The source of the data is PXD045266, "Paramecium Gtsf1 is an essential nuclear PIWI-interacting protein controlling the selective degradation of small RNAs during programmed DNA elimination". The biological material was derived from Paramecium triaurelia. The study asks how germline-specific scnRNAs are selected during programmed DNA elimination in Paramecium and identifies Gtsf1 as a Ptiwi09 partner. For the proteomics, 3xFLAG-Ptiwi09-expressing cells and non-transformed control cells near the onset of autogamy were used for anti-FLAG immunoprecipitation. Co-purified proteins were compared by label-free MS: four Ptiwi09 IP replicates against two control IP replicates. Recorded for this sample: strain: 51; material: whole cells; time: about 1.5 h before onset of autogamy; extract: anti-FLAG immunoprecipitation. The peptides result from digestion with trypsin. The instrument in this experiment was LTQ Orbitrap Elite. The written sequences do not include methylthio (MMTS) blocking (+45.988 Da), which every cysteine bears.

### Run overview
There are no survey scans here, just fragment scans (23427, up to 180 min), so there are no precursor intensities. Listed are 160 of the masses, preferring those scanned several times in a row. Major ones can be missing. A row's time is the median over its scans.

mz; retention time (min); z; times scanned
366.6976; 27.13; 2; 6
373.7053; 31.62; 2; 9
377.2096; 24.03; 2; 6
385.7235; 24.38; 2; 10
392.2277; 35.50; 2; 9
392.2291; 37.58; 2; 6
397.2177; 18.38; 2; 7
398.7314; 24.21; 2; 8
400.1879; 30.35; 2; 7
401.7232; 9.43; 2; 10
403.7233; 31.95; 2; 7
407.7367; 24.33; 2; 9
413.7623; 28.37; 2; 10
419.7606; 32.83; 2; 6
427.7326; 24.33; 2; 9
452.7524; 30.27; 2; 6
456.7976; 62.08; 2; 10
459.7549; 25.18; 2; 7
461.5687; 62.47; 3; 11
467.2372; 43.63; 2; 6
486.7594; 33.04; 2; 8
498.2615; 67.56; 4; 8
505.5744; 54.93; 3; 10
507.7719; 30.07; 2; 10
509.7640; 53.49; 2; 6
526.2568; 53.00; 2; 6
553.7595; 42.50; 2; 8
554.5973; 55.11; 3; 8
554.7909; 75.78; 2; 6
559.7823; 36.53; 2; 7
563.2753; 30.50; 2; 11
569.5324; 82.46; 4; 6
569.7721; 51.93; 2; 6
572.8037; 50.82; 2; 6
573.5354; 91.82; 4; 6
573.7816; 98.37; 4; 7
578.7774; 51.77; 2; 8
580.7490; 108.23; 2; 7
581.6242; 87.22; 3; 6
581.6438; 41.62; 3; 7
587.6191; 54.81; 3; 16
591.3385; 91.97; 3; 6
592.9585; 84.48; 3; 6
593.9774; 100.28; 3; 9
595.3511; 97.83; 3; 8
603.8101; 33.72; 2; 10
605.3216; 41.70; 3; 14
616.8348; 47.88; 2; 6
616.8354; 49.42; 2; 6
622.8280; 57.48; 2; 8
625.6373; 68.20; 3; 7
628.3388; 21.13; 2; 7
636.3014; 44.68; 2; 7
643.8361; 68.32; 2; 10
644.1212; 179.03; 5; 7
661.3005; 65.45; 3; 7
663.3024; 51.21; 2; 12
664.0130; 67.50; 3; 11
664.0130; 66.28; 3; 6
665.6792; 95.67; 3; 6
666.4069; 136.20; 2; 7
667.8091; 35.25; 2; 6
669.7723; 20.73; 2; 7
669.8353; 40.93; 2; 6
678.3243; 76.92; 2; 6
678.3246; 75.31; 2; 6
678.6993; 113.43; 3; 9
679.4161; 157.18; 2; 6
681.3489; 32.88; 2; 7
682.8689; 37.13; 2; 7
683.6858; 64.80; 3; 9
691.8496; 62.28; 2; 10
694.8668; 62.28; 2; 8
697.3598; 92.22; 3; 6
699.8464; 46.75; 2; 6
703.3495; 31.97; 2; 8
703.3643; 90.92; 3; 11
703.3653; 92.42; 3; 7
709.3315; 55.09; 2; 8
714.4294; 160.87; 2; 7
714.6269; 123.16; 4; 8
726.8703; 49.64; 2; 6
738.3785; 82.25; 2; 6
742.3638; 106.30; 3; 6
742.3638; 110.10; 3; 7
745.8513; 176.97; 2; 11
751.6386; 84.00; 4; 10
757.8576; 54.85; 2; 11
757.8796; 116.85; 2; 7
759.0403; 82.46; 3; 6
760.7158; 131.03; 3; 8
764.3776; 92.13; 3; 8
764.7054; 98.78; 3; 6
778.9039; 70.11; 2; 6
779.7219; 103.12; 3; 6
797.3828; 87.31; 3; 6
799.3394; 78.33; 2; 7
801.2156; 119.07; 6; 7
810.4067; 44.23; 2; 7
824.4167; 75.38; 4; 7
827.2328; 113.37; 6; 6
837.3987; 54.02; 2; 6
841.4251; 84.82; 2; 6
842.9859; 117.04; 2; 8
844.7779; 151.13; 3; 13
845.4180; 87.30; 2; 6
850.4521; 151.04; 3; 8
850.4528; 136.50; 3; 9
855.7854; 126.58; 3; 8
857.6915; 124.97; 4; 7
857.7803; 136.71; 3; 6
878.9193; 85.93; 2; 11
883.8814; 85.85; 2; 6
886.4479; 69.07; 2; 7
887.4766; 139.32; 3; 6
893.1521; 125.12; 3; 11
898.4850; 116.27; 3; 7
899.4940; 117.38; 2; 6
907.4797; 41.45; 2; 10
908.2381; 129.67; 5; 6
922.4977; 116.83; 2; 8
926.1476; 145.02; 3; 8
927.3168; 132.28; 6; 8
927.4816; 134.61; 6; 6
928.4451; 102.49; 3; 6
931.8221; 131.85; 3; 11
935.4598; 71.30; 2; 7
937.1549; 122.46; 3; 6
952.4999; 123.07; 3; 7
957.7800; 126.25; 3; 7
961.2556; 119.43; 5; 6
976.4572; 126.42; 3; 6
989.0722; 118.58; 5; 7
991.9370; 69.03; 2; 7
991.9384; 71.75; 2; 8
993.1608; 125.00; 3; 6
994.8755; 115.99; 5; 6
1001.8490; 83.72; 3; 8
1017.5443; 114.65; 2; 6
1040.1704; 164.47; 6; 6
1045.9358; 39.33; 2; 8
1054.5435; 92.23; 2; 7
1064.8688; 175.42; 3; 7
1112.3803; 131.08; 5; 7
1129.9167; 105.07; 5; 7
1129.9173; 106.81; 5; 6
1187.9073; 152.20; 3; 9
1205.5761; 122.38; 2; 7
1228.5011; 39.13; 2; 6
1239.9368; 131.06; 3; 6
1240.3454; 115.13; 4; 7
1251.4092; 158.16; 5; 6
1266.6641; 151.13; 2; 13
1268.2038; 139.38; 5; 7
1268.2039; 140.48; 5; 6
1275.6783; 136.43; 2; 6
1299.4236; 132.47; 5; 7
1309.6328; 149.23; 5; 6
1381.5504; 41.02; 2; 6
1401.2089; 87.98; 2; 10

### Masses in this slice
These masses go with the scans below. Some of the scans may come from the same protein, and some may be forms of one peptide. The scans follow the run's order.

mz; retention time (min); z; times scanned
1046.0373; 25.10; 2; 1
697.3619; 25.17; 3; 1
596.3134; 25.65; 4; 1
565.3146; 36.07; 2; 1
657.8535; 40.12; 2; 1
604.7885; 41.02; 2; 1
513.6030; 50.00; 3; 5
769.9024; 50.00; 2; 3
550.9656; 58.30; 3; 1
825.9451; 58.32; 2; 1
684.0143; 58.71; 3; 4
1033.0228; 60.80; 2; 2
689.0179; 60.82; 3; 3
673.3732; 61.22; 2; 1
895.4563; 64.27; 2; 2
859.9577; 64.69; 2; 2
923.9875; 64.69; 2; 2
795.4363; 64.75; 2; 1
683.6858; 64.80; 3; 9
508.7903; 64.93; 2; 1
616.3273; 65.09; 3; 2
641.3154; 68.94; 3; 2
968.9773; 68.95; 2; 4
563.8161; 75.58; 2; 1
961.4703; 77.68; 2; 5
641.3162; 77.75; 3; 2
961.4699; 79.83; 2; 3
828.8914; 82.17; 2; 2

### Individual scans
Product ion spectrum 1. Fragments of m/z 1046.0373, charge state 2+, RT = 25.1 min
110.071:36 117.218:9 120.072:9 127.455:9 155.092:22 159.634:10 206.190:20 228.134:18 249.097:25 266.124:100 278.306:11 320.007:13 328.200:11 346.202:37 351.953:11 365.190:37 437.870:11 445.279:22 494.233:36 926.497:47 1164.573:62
Rank 1: HQVEAEQVSRPQQQVQAK via the M+1 peak (0.75); alternatively something unlisted (0.25)
Protein: TRAFD1/XAF1 zinc finger domain-containing protein (POCTA_138.1.T1160160, A0A8S1XBZ7, Paramecium octaurelia), if the peptide is right
Peak assignments:
y3: 346.202
y4: 445.279
y8: 926.497
b2: 266.124
b3: 365.190
b4: 494.233
b10: 1164.573
b2-NH3: 249.097
int(QV): 228.134
H immonium: 110.071

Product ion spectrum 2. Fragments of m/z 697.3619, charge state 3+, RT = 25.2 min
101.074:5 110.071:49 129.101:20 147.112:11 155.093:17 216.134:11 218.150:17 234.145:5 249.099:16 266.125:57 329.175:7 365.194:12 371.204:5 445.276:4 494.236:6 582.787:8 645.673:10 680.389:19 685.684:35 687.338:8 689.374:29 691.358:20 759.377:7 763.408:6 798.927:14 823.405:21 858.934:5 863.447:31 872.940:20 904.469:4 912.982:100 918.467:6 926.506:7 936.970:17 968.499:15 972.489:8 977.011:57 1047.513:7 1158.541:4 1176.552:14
Rank 1: HQVEAEQVSRPQQQVQAK (0.99)
Protein: TRAFD1/XAF1 zinc finger domain-containing protein (POCTA_138.1.T1160160, A0A8S1XBZ7, Paramecium octaurelia)
Peak assignments:
y1: 147.112
y2: 218.150
y4: 445.276
y8: 926.506
y13++: 763.408
y14++: 798.927
y15++: 863.447
y16++: 912.982
y17++: 977.011
b2: 266.125
b3: 365.194
b4: 494.236
b10++: 582.787
b13++: 759.377
b14++: 823.405
b15++: 872.940
b16++: 936.970
b17++: 972.489
y1-H2O: 129.101
y16-NH3++: 904.469
y17-NH3++: 968.499
b2-NH3: 249.099
precursor-H2O+++: 691.358
H immonium: 110.071

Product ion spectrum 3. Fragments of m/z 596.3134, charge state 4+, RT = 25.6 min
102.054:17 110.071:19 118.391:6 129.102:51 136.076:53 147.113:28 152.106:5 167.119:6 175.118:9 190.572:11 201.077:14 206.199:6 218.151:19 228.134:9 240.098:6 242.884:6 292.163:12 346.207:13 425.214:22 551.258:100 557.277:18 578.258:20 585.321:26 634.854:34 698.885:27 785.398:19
Rank 1: YKHQVEAEQVSRPQQQVQAK via the M+1 peak (0.90)
Protein: TRAFD1/XAF1 zinc finger domain-containing protein (POCTA_138.1.T1160160, A0A8S1XBZ7, Paramecium octaurelia)
Peak assignments:
y1: 147.113
y2: 218.151
y3: 346.207
y10++: 585.321
y11++: 634.854
y12++: 698.885
b2: 292.163
b4: 557.277
b6: 785.398
y1-H2O: 129.102
int(QV): 228.134
E immonium: 102.054
H immonium: 110.071
Y immonium: 136.076

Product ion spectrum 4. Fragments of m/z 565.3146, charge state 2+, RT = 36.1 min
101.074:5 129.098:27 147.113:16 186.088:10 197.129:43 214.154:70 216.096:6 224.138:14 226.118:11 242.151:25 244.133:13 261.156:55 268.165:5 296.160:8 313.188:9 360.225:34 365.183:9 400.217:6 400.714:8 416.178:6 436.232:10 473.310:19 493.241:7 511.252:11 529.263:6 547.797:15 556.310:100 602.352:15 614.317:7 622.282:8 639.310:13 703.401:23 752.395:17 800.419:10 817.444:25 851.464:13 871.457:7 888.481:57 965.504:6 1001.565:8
Rank 1: QLANTEIVNK (0.99)
Protein: a variant or close relative of Uncharacterized protein (POCTA_138.1.T0710179, A0A8S1VPL6, Paramecium octaurelia)
Peak assignments:
y1: 147.113
y2: 261.156
y3: 360.225
y4: 473.310
y5: 602.352
y6: 703.401
y7: 817.444
y8: 888.481
y9: 1001.565
b2: 242.151
b3: 313.188
y2-NH3: 244.133
y7-NH3: 800.419
y7-H2O++: 400.217
y7-NH3++: 400.714
y8-NH3: 871.457
y8-NH3++: 436.232
b2-H2O: 224.138
b3-NH3: 296.160
b5-NH3: 511.252
b6-H2O: 639.310
b7-H2O: 752.395
b8-H2O: 851.464
b9-H2O: 965.504
a2: 214.154
precursor-H2O++: 556.310
int(AN): 186.088
int(NT): 216.096
int(ANTE): 416.178

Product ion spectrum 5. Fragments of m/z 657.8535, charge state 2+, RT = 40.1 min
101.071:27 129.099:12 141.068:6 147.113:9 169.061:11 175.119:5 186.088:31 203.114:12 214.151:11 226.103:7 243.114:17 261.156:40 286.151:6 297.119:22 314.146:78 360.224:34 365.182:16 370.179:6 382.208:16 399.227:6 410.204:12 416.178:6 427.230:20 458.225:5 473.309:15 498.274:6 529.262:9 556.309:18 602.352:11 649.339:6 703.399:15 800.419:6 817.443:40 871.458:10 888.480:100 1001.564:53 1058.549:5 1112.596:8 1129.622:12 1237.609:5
Against scan 4, the neutral mass is about 185.08 Da heavier. Shared peaks include scan 4's y2, y3, y4, y5, y6, y7, y8 and y9. Moved by the same mass: scan 4's b2 to 427.230 (b4 here).
Rank 1: ANQLANTEIVNK (0.99)
Protein: a variant or close relative of Uncharacterized protein (POCTA_138.1.T0710179, A0A8S1VPL6, Paramecium octaurelia)
Peak assignments:
y1: 147.113
y2: 261.156
y3: 360.224
y4: 473.309
y5: 602.352
y6: 703.399
y7: 817.443
y8: 888.480
y9: 1001.564
y10: 1129.622
b2: 186.088
b3: 314.146
b4: 427.230
y7-NH3: 800.419
y8-NH3: 871.458
y10-NH3: 1112.596
y10-H2O++: 556.309
b2-NH3: 169.061
b3-NH3: 297.119
b4-NH3: 410.204
a3: 286.151
precursor-NH3++: 649.339
int(ANTE): 416.178
int(NTEI): 458.225
Q immonium: 101.071

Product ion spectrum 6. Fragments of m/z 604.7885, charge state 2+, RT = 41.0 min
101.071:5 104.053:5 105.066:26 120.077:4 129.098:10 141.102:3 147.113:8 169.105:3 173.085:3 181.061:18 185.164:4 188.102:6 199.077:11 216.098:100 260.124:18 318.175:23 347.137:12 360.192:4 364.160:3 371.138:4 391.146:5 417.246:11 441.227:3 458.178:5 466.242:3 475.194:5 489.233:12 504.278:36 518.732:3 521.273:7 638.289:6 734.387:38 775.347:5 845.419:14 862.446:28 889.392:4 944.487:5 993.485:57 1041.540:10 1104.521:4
Rank 1: SQMQMVSVGNK (0.90)
Protein: a variant or close relative of Uncharacterized protein (POCTA_138.1.T0710179, A0A8S1VPL6, Paramecium octaurelia)
Peak assignments:
y1: 147.113
y3: 318.175
y4: 417.246
y5: 504.278
y7: 734.387
y8: 862.446
y9: 993.485
b2: 216.098
b3: 347.137
b4: 475.194
y8-NH3: 845.419
y10-NH3: 1104.521
a2: 188.102
int(MQM): 391.146
Q immonium: 101.071
M immonium: 104.053

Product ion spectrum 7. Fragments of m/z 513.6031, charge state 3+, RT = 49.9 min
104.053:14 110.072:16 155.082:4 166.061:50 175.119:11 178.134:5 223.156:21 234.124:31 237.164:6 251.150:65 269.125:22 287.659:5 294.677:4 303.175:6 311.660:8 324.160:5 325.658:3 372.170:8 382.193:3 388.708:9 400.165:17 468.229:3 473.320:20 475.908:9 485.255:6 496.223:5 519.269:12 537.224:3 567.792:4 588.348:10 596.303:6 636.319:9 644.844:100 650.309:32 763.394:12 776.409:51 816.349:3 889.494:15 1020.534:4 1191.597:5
Rank 1: IHPGNMLM[Oxidation]GNGLRL (0.90)
Protein: a variant or close relative of Uncharacterized protein (POCTA_138.1.T0710179, A0A8S1VPL6, Paramecium octaurelia)
Peak assignments:
y7: 776.409
y7++: 388.708
y8: 889.494
y9: 1020.534
y10++: 567.792
y11: 1191.597
y11++: 596.303
y13+++: 475.908
b2: 251.150
b5: 519.269
b6: 650.309
b6++: 325.658
b7: 763.394
y12-NH3++: 636.319
a2: 223.156
int(PG): 155.082
int(PGN): 269.125
int(PGNM): 400.165
M immonium: 104.053
H immonium: 110.072

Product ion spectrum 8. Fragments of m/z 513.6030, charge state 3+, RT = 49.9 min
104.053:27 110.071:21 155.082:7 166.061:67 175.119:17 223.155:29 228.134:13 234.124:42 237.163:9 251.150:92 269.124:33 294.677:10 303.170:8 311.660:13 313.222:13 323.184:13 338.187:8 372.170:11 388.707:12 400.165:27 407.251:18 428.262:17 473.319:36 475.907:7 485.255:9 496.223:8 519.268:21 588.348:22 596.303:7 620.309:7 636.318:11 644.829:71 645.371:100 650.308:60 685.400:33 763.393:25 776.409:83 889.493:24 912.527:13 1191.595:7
Same precursor as scan 7 and at about the same time. Shared peaks include that scan's b6, b7, y7, y7++, y8, y11, y11++ and y13+++.
Rank 1: IHPGNMLM[Oxidation]GNGLRL (0.85); alternatively something unlisted (0.15)
Protein: a variant or close relative of Uncharacterized protein (POCTA_138.1.T0710179, A0A8S1VPL6, Paramecium octaurelia)
Peak assignments:
y7: 776.409
y7++: 388.707
y8: 889.493
y11: 1191.595
y11++: 596.303
y12++: 644.829
y13+++: 475.907
b2: 251.150
b5: 519.268
b6: 650.308
b7: 763.393
y12-NH3++: 636.318
a2: 223.155
int(PG): 155.082
int(PGN): 269.124
int(PGNM): 400.165
M immonium: 104.053
H immonium: 110.071

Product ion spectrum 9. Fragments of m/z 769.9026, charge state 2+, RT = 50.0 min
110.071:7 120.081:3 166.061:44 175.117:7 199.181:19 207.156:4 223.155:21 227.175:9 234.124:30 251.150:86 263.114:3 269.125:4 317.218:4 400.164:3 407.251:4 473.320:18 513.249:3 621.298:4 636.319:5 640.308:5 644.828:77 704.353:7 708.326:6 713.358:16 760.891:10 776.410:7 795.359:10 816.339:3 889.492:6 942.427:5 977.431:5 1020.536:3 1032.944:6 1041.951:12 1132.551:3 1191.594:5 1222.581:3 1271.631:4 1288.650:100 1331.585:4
Same neutral mass as scan 7, at another charge and at about the same time. Recurring here: that scan's b2, y7, y8, y9 and y11.
Rank 1: IHPGNMLM[Oxidation]GNGLRL (0.99)
Protein: a variant or close relative of Uncharacterized protein (POCTA_138.1.T0710179, A0A8S1VPL6, Paramecium octaurelia)
Peak assignments:
y7: 776.410
y8: 889.492
y9: 1020.536
y11: 1191.594
y12: 1288.650
y12++: 644.828
y13++: 713.358
b2: 251.150
b13++: 704.353
y12-NH3: 1271.631
y12-NH3++: 636.319
a2: 223.155
precursor-H2O++: 760.891
int(PGN): 269.125
int(PGNM): 400.164
int(PGNML): 513.249
H immonium: 110.071

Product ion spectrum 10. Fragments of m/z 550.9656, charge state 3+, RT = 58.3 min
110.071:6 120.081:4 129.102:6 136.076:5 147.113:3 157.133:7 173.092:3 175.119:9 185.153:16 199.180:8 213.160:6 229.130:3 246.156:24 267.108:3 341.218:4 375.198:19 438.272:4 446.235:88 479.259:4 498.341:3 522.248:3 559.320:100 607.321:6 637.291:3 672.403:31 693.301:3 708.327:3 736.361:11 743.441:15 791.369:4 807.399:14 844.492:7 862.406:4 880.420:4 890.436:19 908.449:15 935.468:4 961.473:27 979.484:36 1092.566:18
Rank 1: VLEHQEATAIIAEAR (0.99)
Protein: Uncharacterized protein (POCTA_138.1.T0130023, A0A8S1SQY6, Paramecium octaurelia)
Peak assignments:
y1: 175.119
y2: 246.156
y3: 375.198
y4: 446.235
y5: 559.320
y6: 672.403
y7: 743.441
y8: 844.492
b2: 213.160
b4: 479.259
b5: 607.321
b6: 736.361
b7: 807.399
b8: 908.449
b9: 979.484
b10: 1092.566
y2-NH3: 229.130
b8-H2O: 890.436
b9-H2O: 961.473
int(AT): 173.092
int(EH): 267.108
H immonium: 110.071

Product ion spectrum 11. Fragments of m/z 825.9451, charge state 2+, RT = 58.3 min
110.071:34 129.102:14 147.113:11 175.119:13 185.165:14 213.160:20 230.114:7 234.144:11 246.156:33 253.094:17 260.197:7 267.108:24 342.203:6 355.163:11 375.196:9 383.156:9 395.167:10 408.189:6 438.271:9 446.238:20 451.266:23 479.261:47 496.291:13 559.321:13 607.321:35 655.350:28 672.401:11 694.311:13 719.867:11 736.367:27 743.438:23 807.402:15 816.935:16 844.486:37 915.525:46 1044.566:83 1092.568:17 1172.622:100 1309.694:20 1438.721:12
Same neutral mass as scan 10, at another charge and at about the same time. Recurring here: that scan's y1, y2, y3, y4, y5, y6, y7 and y8.
Rank 1: VLEHQEATAIIAEAR (0.99)
Protein: Uncharacterized protein (POCTA_138.1.T0130023, A0A8S1SQY6, Paramecium octaurelia)
Peak assignments:
y1: 175.119
y2: 246.156
y3: 375.196
y4: 446.238
y5: 559.321
y6: 672.401
y7: 743.438
y8: 844.486
y9: 915.525
y10: 1044.566
y11: 1172.622
y12: 1309.694
y12++: 655.350
y13: 1438.721
y13++: 719.867
b2: 213.160
b3: 342.203
b4: 479.261
b5: 607.321
b6: 736.367
b7: 807.402
b10: 1092.568
a2: 185.165
a4: 451.266
precursor-H2O++: 816.935
int(EH): 267.108
int(EHQ): 395.167
H immonium: 110.071

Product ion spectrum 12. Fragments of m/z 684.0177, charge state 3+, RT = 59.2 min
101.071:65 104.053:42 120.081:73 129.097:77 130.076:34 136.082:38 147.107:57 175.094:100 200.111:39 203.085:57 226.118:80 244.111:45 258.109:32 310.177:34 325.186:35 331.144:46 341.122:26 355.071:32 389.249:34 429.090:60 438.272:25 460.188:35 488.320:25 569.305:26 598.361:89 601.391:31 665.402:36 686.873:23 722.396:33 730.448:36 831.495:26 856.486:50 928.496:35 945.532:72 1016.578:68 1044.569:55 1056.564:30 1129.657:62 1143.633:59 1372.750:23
Rank 1: MAQEFAN[Deamidated]QLANTEIVNKK (0.70); alternatively MAQEFANQ[Deamidated]LANTEIVNKK (0.30)
Too few site-determining ions to place the modification firmly.
Protein: a variant or close relative of Uncharacterized protein (POCTA_138.1.T0710179, A0A8S1VPL6, Paramecium octaurelia)
Peak assignments under the best match:
y3: 389.249
y4: 488.320
y6: 730.448
y7: 831.495
y8: 945.532
y9: 1016.578
y10: 1129.657
y12: 1372.750
y12++: 686.873
y13++: 722.396
b2: 203.085
b3: 331.144
b4: 460.188
Q immonium: 101.071
M immonium: 104.053
F immonium: 120.081

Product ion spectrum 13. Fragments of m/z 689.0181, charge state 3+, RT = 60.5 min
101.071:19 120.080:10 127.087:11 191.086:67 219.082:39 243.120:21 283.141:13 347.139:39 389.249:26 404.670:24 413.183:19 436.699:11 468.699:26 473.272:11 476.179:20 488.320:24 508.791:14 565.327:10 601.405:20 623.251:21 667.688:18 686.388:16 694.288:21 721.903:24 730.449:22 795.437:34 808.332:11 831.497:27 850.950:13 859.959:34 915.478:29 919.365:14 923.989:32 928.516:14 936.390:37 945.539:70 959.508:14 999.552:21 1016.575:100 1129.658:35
Rank 1: M[Oxidation]AQEFANQLANTEIVNKK (0.99)
Protein: a variant or close relative of Uncharacterized protein (POCTA_138.1.T0710179, A0A8S1VPL6, Paramecium octaurelia)
Peak assignments:
y3: 389.249
y4: 488.320
y5: 601.405
y6: 730.449
y7: 831.497
y8: 945.539
y8++: 473.272
y9: 1016.575
y9++: 508.791
y10: 1129.658
y12++: 686.388
y13++: 721.903
y14++: 795.437
y15++: 859.959
y16++: 923.989
y17++: 959.508
b2: 219.082
b3: 347.139
b4: 476.179
b5: 623.251
b6: 694.288
b7: 808.332
b8: 936.390
y8-NH3: 928.516
y9-NH3: 999.552
y15-H2O++: 850.950
y16-NH3++: 915.478
b3-CH4SO: 283.141
b8-NH3: 919.365
a2: 191.086
precursor-CH4SO+++: 667.688
Q immonium: 101.071
F immonium: 120.080

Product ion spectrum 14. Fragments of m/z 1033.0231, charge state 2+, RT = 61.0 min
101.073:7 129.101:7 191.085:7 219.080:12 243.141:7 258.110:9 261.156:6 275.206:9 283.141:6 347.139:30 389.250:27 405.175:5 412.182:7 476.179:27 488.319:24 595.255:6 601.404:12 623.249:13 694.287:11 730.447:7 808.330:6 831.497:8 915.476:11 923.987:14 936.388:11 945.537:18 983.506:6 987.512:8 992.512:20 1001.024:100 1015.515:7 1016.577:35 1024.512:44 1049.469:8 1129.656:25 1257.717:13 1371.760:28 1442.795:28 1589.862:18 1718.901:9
Same neutral mass as scan 13, at another charge. The peaks in common include that scan's y4, y5, y6, y7, y8, y9, y10 and y16++.
Rank 1: M[Oxidation]AQEFANQLANTEIVNKK (0.99)
Protein: a variant or close relative of Uncharacterized protein (POCTA_138.1.T0710179, A0A8S1VPL6, Paramecium octaurelia)
Peak assignments:
y2: 275.206
y3: 389.250
y4: 488.319
y5: 601.404
y6: 730.447
y7: 831.497
y8: 945.537
y9: 1016.577
y10: 1129.656
y11: 1257.717
y12: 1371.760
y13: 1442.795
y14: 1589.862
y15: 1718.901
y16++: 923.987
b2: 219.080
b3: 347.139
b4: 476.179
b5: 623.249
b6: 694.287
b7: 808.330
b8: 936.388
b9: 1049.469
y1-H2O: 129.101
y16-NH3++: 915.476
b3-CH4SO: 283.141
b4-CH4SO: 412.182
a2: 191.085
a5: 595.255
precursor-CH4SO++: 1001.024
precursor-NH3++: 1024.512
int(QE): 258.110
int(QEF): 405.175

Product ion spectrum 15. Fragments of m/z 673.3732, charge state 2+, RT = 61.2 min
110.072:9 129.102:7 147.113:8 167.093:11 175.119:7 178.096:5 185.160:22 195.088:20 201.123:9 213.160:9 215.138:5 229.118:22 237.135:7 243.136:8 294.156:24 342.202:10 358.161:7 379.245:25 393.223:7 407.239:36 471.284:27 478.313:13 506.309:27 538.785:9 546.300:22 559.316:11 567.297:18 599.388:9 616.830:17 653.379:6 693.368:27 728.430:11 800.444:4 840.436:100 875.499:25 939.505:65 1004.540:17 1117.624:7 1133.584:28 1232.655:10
Rank 1: IDLEFEKPQVK (0.99)
Protein: DUF4604 domain-containing protein (POCTA_138.1.T0240293, A0A8S1TIS4, Paramecium octaurelia)
Peak assignments:
y1: 147.113
y5: 599.388
y6: 728.430
y7: 875.499
y8: 1004.540
y9: 1117.624
y9++: 559.316
y10: 1232.655
y10++: 616.830
b2: 229.118
b3: 342.202
y1-H2O: 129.102
a2: 201.123
int(DLE): 358.161

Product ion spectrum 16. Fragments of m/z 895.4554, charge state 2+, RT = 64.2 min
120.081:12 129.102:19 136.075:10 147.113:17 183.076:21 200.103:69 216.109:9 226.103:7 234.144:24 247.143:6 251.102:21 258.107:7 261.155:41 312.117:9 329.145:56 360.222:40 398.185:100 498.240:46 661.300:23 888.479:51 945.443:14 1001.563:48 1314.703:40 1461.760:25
Relative to scan 5, the neutral mass is about 475.20 Da heavier. The peaks in common include scan 5's y1, y2, y3, y8 and y9. Moved by the same mass: scan 5's b2 to 661.300 (b6 here).
Rank 1: AQEFANQLANTEIVNK (0.99)
Protein: a variant or close relative of Uncharacterized protein (POCTA_138.1.T0710179, A0A8S1VPL6, Paramecium octaurelia)
Peak assignments:
y1: 147.113
y2: 261.155
y3: 360.222
y8: 888.479
y9: 1001.563
y12: 1314.703
y13: 1461.760
b2: 200.103
b3: 329.145
b6: 661.300
y1-H2O: 129.102
b2-NH3: 183.076
b3-NH3: 312.117
int(QE): 258.107
F immonium: 120.081

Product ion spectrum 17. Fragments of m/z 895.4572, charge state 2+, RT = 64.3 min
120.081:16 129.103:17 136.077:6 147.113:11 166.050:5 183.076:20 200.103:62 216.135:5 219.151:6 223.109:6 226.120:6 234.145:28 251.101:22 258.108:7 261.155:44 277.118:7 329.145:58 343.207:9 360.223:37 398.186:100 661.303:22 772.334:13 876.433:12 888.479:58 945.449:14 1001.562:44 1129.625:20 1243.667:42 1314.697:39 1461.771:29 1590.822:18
The same precursor as scan 16 and at about the same time. The peaks in common include that scan's b3, y1, y2, y3, y8, y9, y12 and y13.
Rank 1: AQEFANQLANTEIVNK (0.99)
Protein: a variant or close relative of Uncharacterized protein (POCTA_138.1.T0710179, A0A8S1VPL6, Paramecium octaurelia)
Peak assignments:
y1: 147.113
y2: 261.155
y3: 360.223
y8: 888.479
y9: 1001.562
y10: 1129.625
y11: 1243.667
y12: 1314.697
y13: 1461.771
y14: 1590.822
b2: 200.103
b3: 329.145
y1-H2O: 129.103
b2-NH3: 183.076
b7-NH3: 772.334
int(QE): 258.108
int(EF): 277.118
F immonium: 120.081

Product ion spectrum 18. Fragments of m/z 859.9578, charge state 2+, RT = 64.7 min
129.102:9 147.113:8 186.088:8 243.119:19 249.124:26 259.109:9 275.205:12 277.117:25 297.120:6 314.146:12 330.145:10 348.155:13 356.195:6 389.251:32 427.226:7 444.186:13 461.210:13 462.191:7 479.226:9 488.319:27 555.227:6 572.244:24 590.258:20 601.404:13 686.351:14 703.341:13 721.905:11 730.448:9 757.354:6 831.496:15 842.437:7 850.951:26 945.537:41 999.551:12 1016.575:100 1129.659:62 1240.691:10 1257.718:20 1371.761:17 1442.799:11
Compared with scan 14, the neutral mass is about 346.13 Da lighter. Recurring here: that scan's y6, y7, y8, y9, y10, y11, y12 and y13. Moved by the same mass: scan 14's b5 to 277.117 (b2 here), b6 to 348.155 (b3 here), b8 to 590.258 (b5 here), b9 to 703.341 (b6 here).
Rank 1: EFANQLANTEIVNKK (0.99)
Protein: a variant or close relative of Uncharacterized protein (POCTA_138.1.T0710179, A0A8S1VPL6, Paramecium octaurelia)
Peak assignments:
y1: 147.113
y2: 275.205
y3: 389.251
y4: 488.319
y5: 601.404
y6: 730.448
y7: 831.496
y8: 945.537
y9: 1016.575
y10: 1129.659
y11: 1257.718
y12: 1371.761
y13: 1442.799
y13++: 721.905
b2: 277.117
b3: 348.155
b5: 590.258
b6: 703.341
y1-H2O: 129.102
y9-NH3: 999.551
y11-NH3: 1240.691
b2-H2O: 259.109
b3-H2O: 330.145
b4-H2O: 444.186
b5-H2O: 572.244
b7-NH3: 757.354
a2: 249.124
precursor-H2O++: 850.951
int(AN): 186.088
int(ANQ): 314.146
int(NQL): 356.195

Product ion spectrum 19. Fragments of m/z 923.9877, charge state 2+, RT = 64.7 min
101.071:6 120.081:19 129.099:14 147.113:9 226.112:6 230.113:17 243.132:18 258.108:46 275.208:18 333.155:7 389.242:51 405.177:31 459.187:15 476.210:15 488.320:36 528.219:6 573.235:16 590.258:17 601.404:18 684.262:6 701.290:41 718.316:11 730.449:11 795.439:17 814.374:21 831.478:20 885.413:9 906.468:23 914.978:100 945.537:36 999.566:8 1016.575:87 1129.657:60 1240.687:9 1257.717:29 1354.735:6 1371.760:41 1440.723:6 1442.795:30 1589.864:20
Against scan 18, the neutral mass is about 128.06 Da heavier. The peaks in common include scan 18's y5, y6, y8, y9, y10, y11, y12 and y13. Moved by the same mass: that scan's b2 to 405.177 (b3 here), b3 to 476.210 (b4 here), b5 to 718.316 (b6 here).
Rank 1: QEFANQLANTEIVNKK (0.99)
Protein: a variant or close relative of Uncharacterized protein (POCTA_138.1.T0710179, A0A8S1VPL6, Paramecium octaurelia)
Peak assignments:
y1: 147.113
y2: 275.208
y4: 488.320
y5: 601.404
y6: 730.449
y8: 945.537
y9: 1016.575
y10: 1129.657
y11: 1257.717
y12: 1371.760
y13: 1442.795
y14: 1589.864
y14++: 795.439
b2: 258.108
b3: 405.177
b4: 476.210
b5: 590.258
b6: 718.316
y11-NH3: 1240.687
y12-NH3: 1354.735
b4-NH3: 459.187
b5-NH3: 573.235
b6-NH3: 701.290
b7-NH3: 814.374
b8-NH3: 885.413
b13-H2O: 1440.723
a1: 101.071
a2: 230.113
precursor-H2O++: 914.978
int(FAN): 333.155
F immonium: 120.081

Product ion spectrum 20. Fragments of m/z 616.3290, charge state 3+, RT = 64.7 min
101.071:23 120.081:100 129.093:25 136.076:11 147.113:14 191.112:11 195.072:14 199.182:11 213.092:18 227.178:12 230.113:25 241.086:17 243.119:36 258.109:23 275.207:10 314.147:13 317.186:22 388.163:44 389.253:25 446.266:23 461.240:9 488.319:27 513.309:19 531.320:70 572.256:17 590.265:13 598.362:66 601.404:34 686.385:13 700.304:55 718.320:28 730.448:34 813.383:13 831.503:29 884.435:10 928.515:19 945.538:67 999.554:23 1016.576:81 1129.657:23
Same neutral mass as scan 19, at another charge and at about the same time. The peaks in common include scan 19's y1, y2, y4, y5, y6, y8, y9 and y10.
Rank 1: QEFANQLANTEIVNKK (0.99)
Protein: a variant or close relative of Uncharacterized protein (POCTA_138.1.T0710179, A0A8S1VPL6, Paramecium octaurelia)
Peak assignments:
y1: 147.113
y2: 275.207
y3: 389.253
y4: 488.319
y5: 601.404
y6: 730.448
y7: 831.503
y8: 945.538
y9: 1016.576
y10: 1129.657
y12++: 686.385
b2: 258.109
b5: 590.265
b6: 718.320
y8-NH3: 928.515
y9-NH3: 999.554
b2-NH3: 241.086
b6-H2O: 700.304
b7-H2O: 813.383
b8-H2O: 884.435
a1: 101.071
a2: 230.113
int(ANQ): 314.147
F immonium: 120.081

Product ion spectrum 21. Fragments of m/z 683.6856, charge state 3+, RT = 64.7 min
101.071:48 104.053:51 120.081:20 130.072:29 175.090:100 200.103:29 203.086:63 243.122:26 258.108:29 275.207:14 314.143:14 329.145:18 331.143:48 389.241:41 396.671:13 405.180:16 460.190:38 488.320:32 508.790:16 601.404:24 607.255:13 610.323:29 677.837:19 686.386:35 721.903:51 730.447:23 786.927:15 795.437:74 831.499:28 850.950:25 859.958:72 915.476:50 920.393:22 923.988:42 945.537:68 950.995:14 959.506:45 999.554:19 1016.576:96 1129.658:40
Against scan 14, this peptide measures about 16.00 Da lighter. Recurring here: scan 14's y4, y5, y6, y7, y8, y9, y10 and y16++. Moved by the same mass: that scan's b2 to 203.086, b3 to 331.143, b4 to 460.190, b5 to 607.255, b8 to 920.393.
Rank 1: MAQEFANQLANTEIVNKK (0.99)
Protein: a variant or close relative of Uncharacterized protein (POCTA_138.1.T0710179, A0A8S1VPL6, Paramecium octaurelia)
Peak assignments:
y2: 275.207
y4: 488.320
y5: 601.404
y6: 730.447
y7: 831.499
y8: 945.537
y9: 1016.576
y9++: 508.790
y10: 1129.658
y12++: 686.386
y13++: 721.903
y14++: 795.437
y15++: 859.958
y16++: 923.988
y17++: 959.506
b2: 203.086
b3: 331.143
b4: 460.190
b5: 607.255
b8: 920.393
y9-NH3: 999.554
y14-NH3++: 786.927
y15-H2O++: 850.950
y16-NH3++: 915.476
y17-NH3++: 950.995
a2: 175.090
int(AQ): 200.103
int(QE): 258.108
int(AQE): 329.145
int(QEF): 405.180
Q immonium: 101.071
M immonium: 104.053
F immonium: 120.081

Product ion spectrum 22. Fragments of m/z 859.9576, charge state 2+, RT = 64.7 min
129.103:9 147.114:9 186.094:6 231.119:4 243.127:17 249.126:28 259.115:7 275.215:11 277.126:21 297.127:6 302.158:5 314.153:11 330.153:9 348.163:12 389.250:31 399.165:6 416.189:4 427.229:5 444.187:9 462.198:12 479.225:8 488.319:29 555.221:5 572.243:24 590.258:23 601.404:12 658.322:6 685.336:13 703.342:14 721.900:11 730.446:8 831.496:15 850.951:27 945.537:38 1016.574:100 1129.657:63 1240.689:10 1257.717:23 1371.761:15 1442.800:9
The same precursor as scan 18 and at about the same time. The peaks in common include that scan's y7, y8, y9, y10, y11, y12, y13 and y13++.
Rank 1: EFANQLANTEIVNKK (0.99)
Protein: a variant or close relative of Uncharacterized protein (POCTA_138.1.T0710179, A0A8S1VPL6, Paramecium octaurelia)
Peak assignments:
y1: 147.114
y3: 389.250
y4: 488.319
y5: 601.404
y6: 730.446
y7: 831.496
y8: 945.537
y9: 1016.574
y10: 1129.657
y11: 1257.717
y12: 1371.761
y13: 1442.800
y13++: 721.900
b4: 462.198
b5: 590.258
b6: 703.342
y1-H2O: 129.103
y11-NH3: 1240.689
b4-H2O: 444.187
b5-H2O: 572.243
b6-H2O: 685.336
a2: 249.126
precursor-H2O++: 850.951
int(ANQL): 427.229

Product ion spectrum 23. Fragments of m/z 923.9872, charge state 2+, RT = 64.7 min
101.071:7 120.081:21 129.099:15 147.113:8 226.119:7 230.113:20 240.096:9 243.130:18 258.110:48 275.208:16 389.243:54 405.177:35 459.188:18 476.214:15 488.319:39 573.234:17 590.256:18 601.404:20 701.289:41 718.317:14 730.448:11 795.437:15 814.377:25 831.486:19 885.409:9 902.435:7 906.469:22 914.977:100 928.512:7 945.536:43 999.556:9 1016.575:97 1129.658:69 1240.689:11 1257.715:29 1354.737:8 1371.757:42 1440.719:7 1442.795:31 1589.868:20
Same precursor as scan 19 and at about the same time. The peaks in common include that scan's y8, y9, y10, y11, y12, y13, y14 and y14++.
Rank 1: QEFANQLANTEIVNKK (0.99)
Protein: a variant or close relative of Uncharacterized protein (POCTA_138.1.T0710179, A0A8S1VPL6, Paramecium octaurelia)
Peak assignments:
y1: 147.113
y2: 275.208
y4: 488.319
y5: 601.404
y6: 730.448
y7: 831.486
y8: 945.536
y9: 1016.575
y10: 1129.658
y11: 1257.715
y12: 1371.757
y13: 1442.795
y14: 1589.868
y14++: 795.437
b2: 258.110
b3: 405.177
b4: 476.214
b5: 590.256
b6: 718.317
b8: 902.435
y8-NH3: 928.512
y9-NH3: 999.556
y11-NH3: 1240.689
y12-NH3: 1354.737
b2-H2O: 240.096
b4-NH3: 459.188
b5-NH3: 573.234
b6-NH3: 701.289
b7-NH3: 814.377
b8-NH3: 885.409
b13-H2O: 1440.719
a1: 101.071
a2: 230.113
precursor-H2O++: 914.977
F immonium: 120.081

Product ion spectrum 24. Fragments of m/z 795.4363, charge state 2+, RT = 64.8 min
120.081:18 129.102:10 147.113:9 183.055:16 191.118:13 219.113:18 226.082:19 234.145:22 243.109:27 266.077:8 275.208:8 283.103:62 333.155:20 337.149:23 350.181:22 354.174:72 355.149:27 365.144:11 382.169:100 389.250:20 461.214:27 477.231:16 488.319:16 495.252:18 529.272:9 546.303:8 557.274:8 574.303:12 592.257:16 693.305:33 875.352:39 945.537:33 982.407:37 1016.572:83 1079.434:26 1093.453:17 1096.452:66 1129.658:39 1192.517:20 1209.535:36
Against scan 22, the neutral mass is about 129.04 Da lighter. Recurring here: scan 22's y1, y3, y4, y8, y9 and y10. Shifted by that mass: scan 22's b4 to 333.155 (b3 here), b5 to 461.214 (b4 here), b6 to 574.303 (b5 here).
Rank 1: FANQLANTEIVNKK (0.99)
Protein: a variant or close relative of Uncharacterized protein (POCTA_138.1.T0710179, A0A8S1VPL6, Paramecium octaurelia)
Peak assignments:
y1: 147.113
y2: 275.208
y3: 389.250
y4: 488.319
y8: 945.537
y9: 1016.572
y10: 1129.658
b2: 219.113
b3: 333.155
b4: 461.214
b5: 574.303
y1-H2O: 129.102
b5-NH3: 557.274
a2: 191.118
a5: 546.303
F immonium: 120.081

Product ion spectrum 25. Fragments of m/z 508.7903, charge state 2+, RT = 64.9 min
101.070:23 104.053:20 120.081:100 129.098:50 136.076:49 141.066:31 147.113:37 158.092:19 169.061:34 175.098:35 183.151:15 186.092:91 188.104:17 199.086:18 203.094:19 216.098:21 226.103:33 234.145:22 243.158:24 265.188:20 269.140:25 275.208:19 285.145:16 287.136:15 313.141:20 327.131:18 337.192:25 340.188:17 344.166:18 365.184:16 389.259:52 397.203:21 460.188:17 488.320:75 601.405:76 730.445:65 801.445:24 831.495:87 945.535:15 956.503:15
Relative to scan 24, this peptide measures about 573.29 Da lighter. Recurring here: that scan's y1, y2, y4 and y8.
Rank 1: ANTEIVNKK (0.99)
Protein: a variant or close relative of Uncharacterized protein (POCTA_138.1.T0710179, A0A8S1VPL6, Paramecium octaurelia)
Peak assignments:
y1: 147.113
y2: 275.208
y4: 488.320
y5: 601.405
y6: 730.445
y7: 831.495
y8: 945.535
b3: 287.136
b2-NH3: 169.061
a2: 158.092

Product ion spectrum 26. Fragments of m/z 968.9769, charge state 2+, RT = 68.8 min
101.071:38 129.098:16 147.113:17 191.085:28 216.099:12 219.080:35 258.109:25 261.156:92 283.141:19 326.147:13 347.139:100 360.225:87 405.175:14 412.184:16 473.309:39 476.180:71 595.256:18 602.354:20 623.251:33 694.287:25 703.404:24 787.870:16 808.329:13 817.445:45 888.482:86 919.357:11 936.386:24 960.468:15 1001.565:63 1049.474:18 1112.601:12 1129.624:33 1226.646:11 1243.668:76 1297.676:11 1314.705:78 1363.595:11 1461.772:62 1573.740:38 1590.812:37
Compared with scan 14, this peptide measures about 128.09 Da lighter. The peaks in common include scan 14's b2, b3, b4, b5, b6, b7, b8 and b9. Moved by the same mass: scan 14's y2 to 147.113 (y1 here), y3 to 261.156 (y2 here), y4 to 360.225 (y3 here), y5 to 473.309 (y4 here), y6 to 602.354 (y5 here).
Rank 1: M[Oxidation]AQEFANQLANTEIVNK (0.99)
Protein: a variant or close relative of Uncharacterized protein (POCTA_138.1.T0710179, A0A8S1VPL6, Paramecium octaurelia)
Peak assignments:
y1: 147.113
y2: 261.156
y3: 360.225
y4: 473.309
y5: 602.354
y6: 703.404
y7: 817.445
y8: 888.482
y9: 1001.565
y10: 1129.624
y11: 1243.668
y12: 1314.705
y13: 1461.772
y14: 1590.812
b2: 219.080
b3: 347.139
b4: 476.180
b5: 623.251
b6: 694.287
b7: 808.329
b8: 936.386
b9: 1049.474
y10-NH3: 1112.601
y11-NH3: 1226.646
y12-NH3: 1297.676
b3-CH4SO: 283.141
b4-CH4SO: 412.184
b8-NH3: 919.357
a2: 191.085
a5: 595.256
precursor-NH3++: 960.468
int(NT): 216.099
int(QE): 258.109
int(QEF): 405.175
Q immonium: 101.071

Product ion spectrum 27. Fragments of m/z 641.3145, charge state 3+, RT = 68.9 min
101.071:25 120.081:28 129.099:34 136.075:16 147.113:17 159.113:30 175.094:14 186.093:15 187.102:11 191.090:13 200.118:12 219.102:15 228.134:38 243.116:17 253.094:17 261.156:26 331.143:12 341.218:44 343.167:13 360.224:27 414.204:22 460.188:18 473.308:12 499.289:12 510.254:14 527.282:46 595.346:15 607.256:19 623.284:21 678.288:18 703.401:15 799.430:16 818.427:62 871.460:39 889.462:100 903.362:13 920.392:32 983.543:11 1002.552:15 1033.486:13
Rank 1: MAQEFANQLAS[Formyl]TEIVNK (0.90)
Protein: a variant or close relative of Uncharacterized protein (POCTA_138.1.T0710179, A0A8S1VPL6, Paramecium octaurelia)
Peak assignments:
y1: 147.113
y2: 261.156
y3: 360.224
y4: 473.308
y6: 703.401
y7: 818.427
y8: 889.462
y9: 1002.552
b3: 331.143
b4: 460.188
b5: 607.256
b6: 678.288
b8: 920.392
b9: 1033.486
y8-H2O: 871.460
b8-NH3: 903.362
Q immonium: 101.071
F immonium: 120.081

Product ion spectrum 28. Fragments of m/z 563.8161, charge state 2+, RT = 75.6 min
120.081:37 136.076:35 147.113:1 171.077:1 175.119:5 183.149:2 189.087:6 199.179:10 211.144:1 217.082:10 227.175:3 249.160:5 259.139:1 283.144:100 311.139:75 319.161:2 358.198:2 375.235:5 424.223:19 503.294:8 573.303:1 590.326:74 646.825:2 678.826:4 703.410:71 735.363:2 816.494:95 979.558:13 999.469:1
Rank 1: FYLISQLSR (0.99)
Protein: a variant or close relative of Uncharacterized protein (POCTA_138.1.T0710179, A0A8S1VPL6, Paramecium octaurelia)
Peak assignments:
y1: 175.119
y3: 375.235
y4: 503.294
y5: 590.326
y6: 703.410
y7: 816.494
y8: 979.558
b2: 311.139
b3: 424.223
y5-NH3: 573.303
a2: 283.144
int(LI-CO): 199.179
int(LI): 227.175
F immonium: 120.081
Y immonium: 136.076

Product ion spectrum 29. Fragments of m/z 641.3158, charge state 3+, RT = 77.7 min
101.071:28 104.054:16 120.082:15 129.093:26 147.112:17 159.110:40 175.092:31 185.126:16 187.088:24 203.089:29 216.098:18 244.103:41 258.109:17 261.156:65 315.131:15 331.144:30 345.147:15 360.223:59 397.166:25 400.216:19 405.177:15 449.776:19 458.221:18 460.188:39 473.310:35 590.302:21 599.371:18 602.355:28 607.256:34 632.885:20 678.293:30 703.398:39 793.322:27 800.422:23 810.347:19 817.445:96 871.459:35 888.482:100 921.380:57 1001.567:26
Against scan 26, this peptide measures about 15.01 Da lighter. The peaks in common include scan 26's y2, y3, y4, y5, y6, y7, y8 and y9. Shifted by that mass: scan 26's b7 to 793.322, b8 to 921.380.
Rank 1: MAQEFAN[Deamidated]QLANTEIVNK (0.95)
Protein: a variant or close relative of Uncharacterized protein (POCTA_138.1.T0710179, A0A8S1VPL6, Paramecium octaurelia)
Peak assignments:
y1: 147.112
y2: 261.156
y3: 360.223
y4: 473.310
y5: 602.355
y6: 703.398
y7: 817.445
y8: 888.482
y9: 1001.567
b3: 331.144
b4: 460.188
b5: 607.256
b6: 678.293
b7: 793.322
b8: 921.380
y7-NH3: 800.422
y7-H2O++: 400.216
y8-NH3: 871.459
a2: 175.092
int(NT): 216.098
int(QE): 258.109
int(AN[Deamidated]Q): 315.131
int(QEF): 405.177
Q immonium: 101.071
M immonium: 104.054
F immonium: 120.082

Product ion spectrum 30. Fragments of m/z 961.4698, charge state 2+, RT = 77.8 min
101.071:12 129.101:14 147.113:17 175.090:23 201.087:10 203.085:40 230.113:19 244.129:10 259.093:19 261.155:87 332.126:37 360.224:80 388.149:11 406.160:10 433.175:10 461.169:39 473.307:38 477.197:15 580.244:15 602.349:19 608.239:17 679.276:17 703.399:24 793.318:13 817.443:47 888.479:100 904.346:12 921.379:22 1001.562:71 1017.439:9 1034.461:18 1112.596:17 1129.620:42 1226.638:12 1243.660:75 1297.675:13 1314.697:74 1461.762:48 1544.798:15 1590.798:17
The same neutral mass as scan 29, in a different charge state and at about the same time. A modification may sit on another residue here, which would move the fragments between the two sites. Shared peaks include scan 29's y2, y3, y4, y5, y6, y7, y8 and y9.
Rank 1: MAQ[Deamidated]EFANQLANTEIVNK (0.99)
Protein: a variant or close relative of Uncharacterized protein (POCTA_138.1.T0710179, A0A8S1VPL6, Paramecium octaurelia)
Peak assignments:
y1: 147.113
y2: 261.155
y3: 360.224
y4: 473.307
y5: 602.349
y6: 703.399
y7: 817.443
y8: 888.479
y9: 1001.562
y10: 1129.620
y11: 1243.660
y12: 1314.697
y13: 1461.762
y14: 1590.798
b2: 203.085
b3: 332.126
b4: 461.169
b5: 608.239
b6: 679.276
b7: 793.318
b8: 921.379
b9: 1034.461
y1-H2O: 129.101
y2-NH3: 244.129
y10-NH3: 1112.596
y11-NH3: 1226.638
y12-NH3: 1297.675
b8-NH3: 904.346
b9-NH3: 1017.439
a2: 175.090
a4: 433.175
a5: 580.244
int(AQ[Deamidated]): 201.087
int(Q[Deamidated]E): 259.093
int(Q[Deamidated]EF-H2O): 388.149
int(Q[Deamidated]EF): 406.160
int(AQ[Deamidated]EF): 477.197
Q immonium: 101.071

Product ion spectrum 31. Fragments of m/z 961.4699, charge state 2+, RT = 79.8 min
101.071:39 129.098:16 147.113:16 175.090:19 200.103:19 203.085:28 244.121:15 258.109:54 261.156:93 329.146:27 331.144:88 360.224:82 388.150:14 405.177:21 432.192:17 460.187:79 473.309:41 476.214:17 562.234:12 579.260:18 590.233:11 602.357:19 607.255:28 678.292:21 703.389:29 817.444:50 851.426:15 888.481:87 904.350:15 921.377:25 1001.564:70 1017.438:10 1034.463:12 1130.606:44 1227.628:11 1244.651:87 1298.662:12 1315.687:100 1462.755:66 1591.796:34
The same precursor as scan 30, but 2 min later. A modification may sit on another residue here, which would move the fragments between the two sites. The peaks in common include that scan's y1, y2, y3, y4, y5, y7, y8 and y9.
Rank 1: MAQEFANQ[Deamidated]LANTEIVNK (0.95)
Protein: a variant or close relative of Uncharacterized protein (POCTA_138.1.T0710179, A0A8S1VPL6, Paramecium octaurelia)
Peak assignments:
y1: 147.113
y2: 261.156
y3: 360.224
y4: 473.309
y5: 602.357
y7: 817.444
y8: 888.481
y9: 1001.564
y10: 1130.606
y11: 1244.651
y12: 1315.687
y13: 1462.755
y14: 1591.796
b2: 203.085
b3: 331.144
b4: 460.187
b5: 607.255
b6: 678.292
b8: 921.377
b9: 1034.463
y11-NH3: 1227.628
y12-NH3: 1298.662
y15-H2O++: 851.426
b5-NH3: 590.233
b8-NH3: 904.350
b9-NH3: 1017.438
a2: 175.090
a4: 432.192
a5: 579.260
int(AQ): 200.103
int(QE): 258.109
int(AQE): 329.146
int(QEF): 405.177
int(AQEF): 476.214
Q immonium: 101.071

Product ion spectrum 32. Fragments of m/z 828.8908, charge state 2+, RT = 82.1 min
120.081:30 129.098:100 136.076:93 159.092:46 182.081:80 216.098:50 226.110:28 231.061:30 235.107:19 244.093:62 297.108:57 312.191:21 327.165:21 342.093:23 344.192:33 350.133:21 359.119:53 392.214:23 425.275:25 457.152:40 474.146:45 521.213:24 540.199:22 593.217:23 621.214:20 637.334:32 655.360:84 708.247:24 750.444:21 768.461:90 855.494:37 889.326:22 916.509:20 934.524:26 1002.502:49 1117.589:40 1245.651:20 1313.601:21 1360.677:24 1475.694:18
Rank 1: TNKPTILSFDQDDY (0.99)
Protein: DUF4604 domain-containing protein (POCTA_138.1.T0240293, A0A8S1TIS4, Paramecium octaurelia)
Peak assignments:
y1: 182.081
y2: 297.108
y4: 540.199
y7: 889.326
y11: 1313.601
b2: 216.098
b3: 344.192
b7: 768.461
b8: 855.494
b10: 1117.589
b11: 1245.651
b12: 1360.677
b13: 1475.694
b3-NH3: 327.165
b7-H2O: 750.444
int(DD): 231.061
int(SF): 235.107
int(DQ): 244.093
int(PTI): 312.191
int(SFD): 350.133
int(DQD): 359.119
int(PTIL): 425.275
int(DQDD): 474.146
F immonium: 120.081
Y immonium: 136.076

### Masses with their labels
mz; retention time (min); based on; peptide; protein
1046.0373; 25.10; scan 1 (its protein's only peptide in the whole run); HQVEAEQVSRPQQQVQAK via the M+1 peak (uncertain); TRAFD1/XAF1 zinc finger domain-containing protein (A0A8S1XBZ7), if the peptide is right (rests on one peptide)
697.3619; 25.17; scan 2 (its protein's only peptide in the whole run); HQVEAEQVSRPQQQVQAK; TRAFD1/XAF1 zinc finger domain-containing protein (A0A8S1XBZ7) (rests on one peptide)
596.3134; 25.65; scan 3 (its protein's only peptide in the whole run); YKHQVEAEQVSRPQQQVQAK via the M+1 peak; TRAFD1/XAF1 zinc finger domain-containing protein (A0A8S1XBZ7) (rests on one peptide)
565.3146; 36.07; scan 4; QLANTEIVNK; a variant or close relative of Uncharacterized protein (A0A8S1VPL6)
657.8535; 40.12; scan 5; ANQLANTEIVNK; a variant or close relative of Uncharacterized protein (A0A8S1VPL6)
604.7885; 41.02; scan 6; SQMQMVSVGNK; a variant or close relative of Uncharacterized protein (A0A8S1VPL6)
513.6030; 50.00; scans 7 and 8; IHPGNMLM[Oxidation]GNGLRL; a variant or close relative of Uncharacterized protein (A0A8S1VPL6)
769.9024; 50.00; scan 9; IHPGNMLM[Oxidation]GNGLRL; a variant or close relative of Uncharacterized protein (A0A8S1VPL6)
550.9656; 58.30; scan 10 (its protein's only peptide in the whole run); VLEHQEATAIIAEAR; Uncharacterized protein (A0A8S1SQY6) (rests on one peptide)
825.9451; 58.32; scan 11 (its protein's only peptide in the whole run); VLEHQEATAIIAEAR; Uncharacterized protein (A0A8S1SQY6) (rests on one peptide)
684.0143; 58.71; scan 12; MAQEFAN[Deamidated]QLANTEIVNKK (site uncertain); a variant or close relative of Uncharacterized protein (A0A8S1VPL6)
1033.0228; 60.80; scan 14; M[Oxidation]AQEFANQLANTEIVNKK; a variant or close relative of Uncharacterized protein (A0A8S1VPL6)
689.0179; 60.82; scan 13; M[Oxidation]AQEFANQLANTEIVNKK; a variant or close relative of Uncharacterized protein (A0A8S1VPL6)
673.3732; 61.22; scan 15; IDLEFEKPQVK; DUF4604 domain-containing protein (A0A8S1TIS4)
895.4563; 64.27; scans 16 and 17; AQEFANQLANTEIVNK; a variant or close relative of Uncharacterized protein (A0A8S1VPL6)
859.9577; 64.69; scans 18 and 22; EFANQLANTEIVNKK; a variant or close relative of Uncharacterized protein (A0A8S1VPL6)
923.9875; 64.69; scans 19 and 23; QEFANQLANTEIVNKK; a variant or close relative of Uncharacterized protein (A0A8S1VPL6)
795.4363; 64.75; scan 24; FANQLANTEIVNKK; a variant or close relative of Uncharacterized protein (A0A8S1VPL6)
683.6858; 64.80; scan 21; MAQEFANQLANTEIVNKK; a variant or close relative of Uncharacterized protein (A0A8S1VPL6)
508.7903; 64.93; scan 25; ANTEIVNKK; a variant or close relative of Uncharacterized protein (A0A8S1VPL6)
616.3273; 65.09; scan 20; QEFANQLANTEIVNKK; a variant or close relative of Uncharacterized protein (A0A8S1VPL6)
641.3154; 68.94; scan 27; MAQEFANQLAS[Formyl]TEIVNK; a variant or close relative of Uncharacterized protein (A0A8S1VPL6)
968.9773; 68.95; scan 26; M[Oxidation]AQEFANQLANTEIVNK; a variant or close relative of Uncharacterized protein (A0A8S1VPL6)
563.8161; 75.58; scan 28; FYLISQLSR; a variant or close relative of Uncharacterized protein (A0A8S1VPL6)
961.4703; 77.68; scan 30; MAQ[Deamidated]EFANQLANTEIVNK; a variant or close relative of Uncharacterized protein (A0A8S1VPL6)
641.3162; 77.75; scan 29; MAQEFAN[Deamidated]QLANTEIVNK; a variant or close relative of Uncharacterized protein (A0A8S1VPL6)
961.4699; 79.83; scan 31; MAQEFANQ[Deamidated]LANTEIVNK; a variant or close relative of Uncharacterized protein (A0A8S1VPL6)
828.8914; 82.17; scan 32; TNKPTILSFDQDDY; DUF4604 domain-containing protein (A0A8S1TIS4)

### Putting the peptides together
- Scans 2 and 3: 2 peptides of TRAFD1/XAF1 zinc finger domain-containing protein (POCTA_138.1.T1160160, A0A8S1XBZ7, Paramecium octaurelia). These scans cover residues 173-192 of its 432 residues. Scan 1 may belong here too.
- Scans 4, 5, 6, 7, 8, 9, 12, 13, 14, 16, 17, 18, 19, 20, 21, 22, 23, 24, 25, 26, 27, 28, 29, 30 and 31: 13 peptides of Uncharacterized protein (POCTA_138.1.T0710179, A0A8S1VPL6, Paramecium octaurelia) or of its close relatives.
- Scans 15 and 32: 2 peptides of DUF4604 domain-containing protein (POCTA_138.1.T0240293, A0A8S1TIS4, Paramecium octaurelia). These scans cover residues 8-18 and 159-172 of its 172 residues.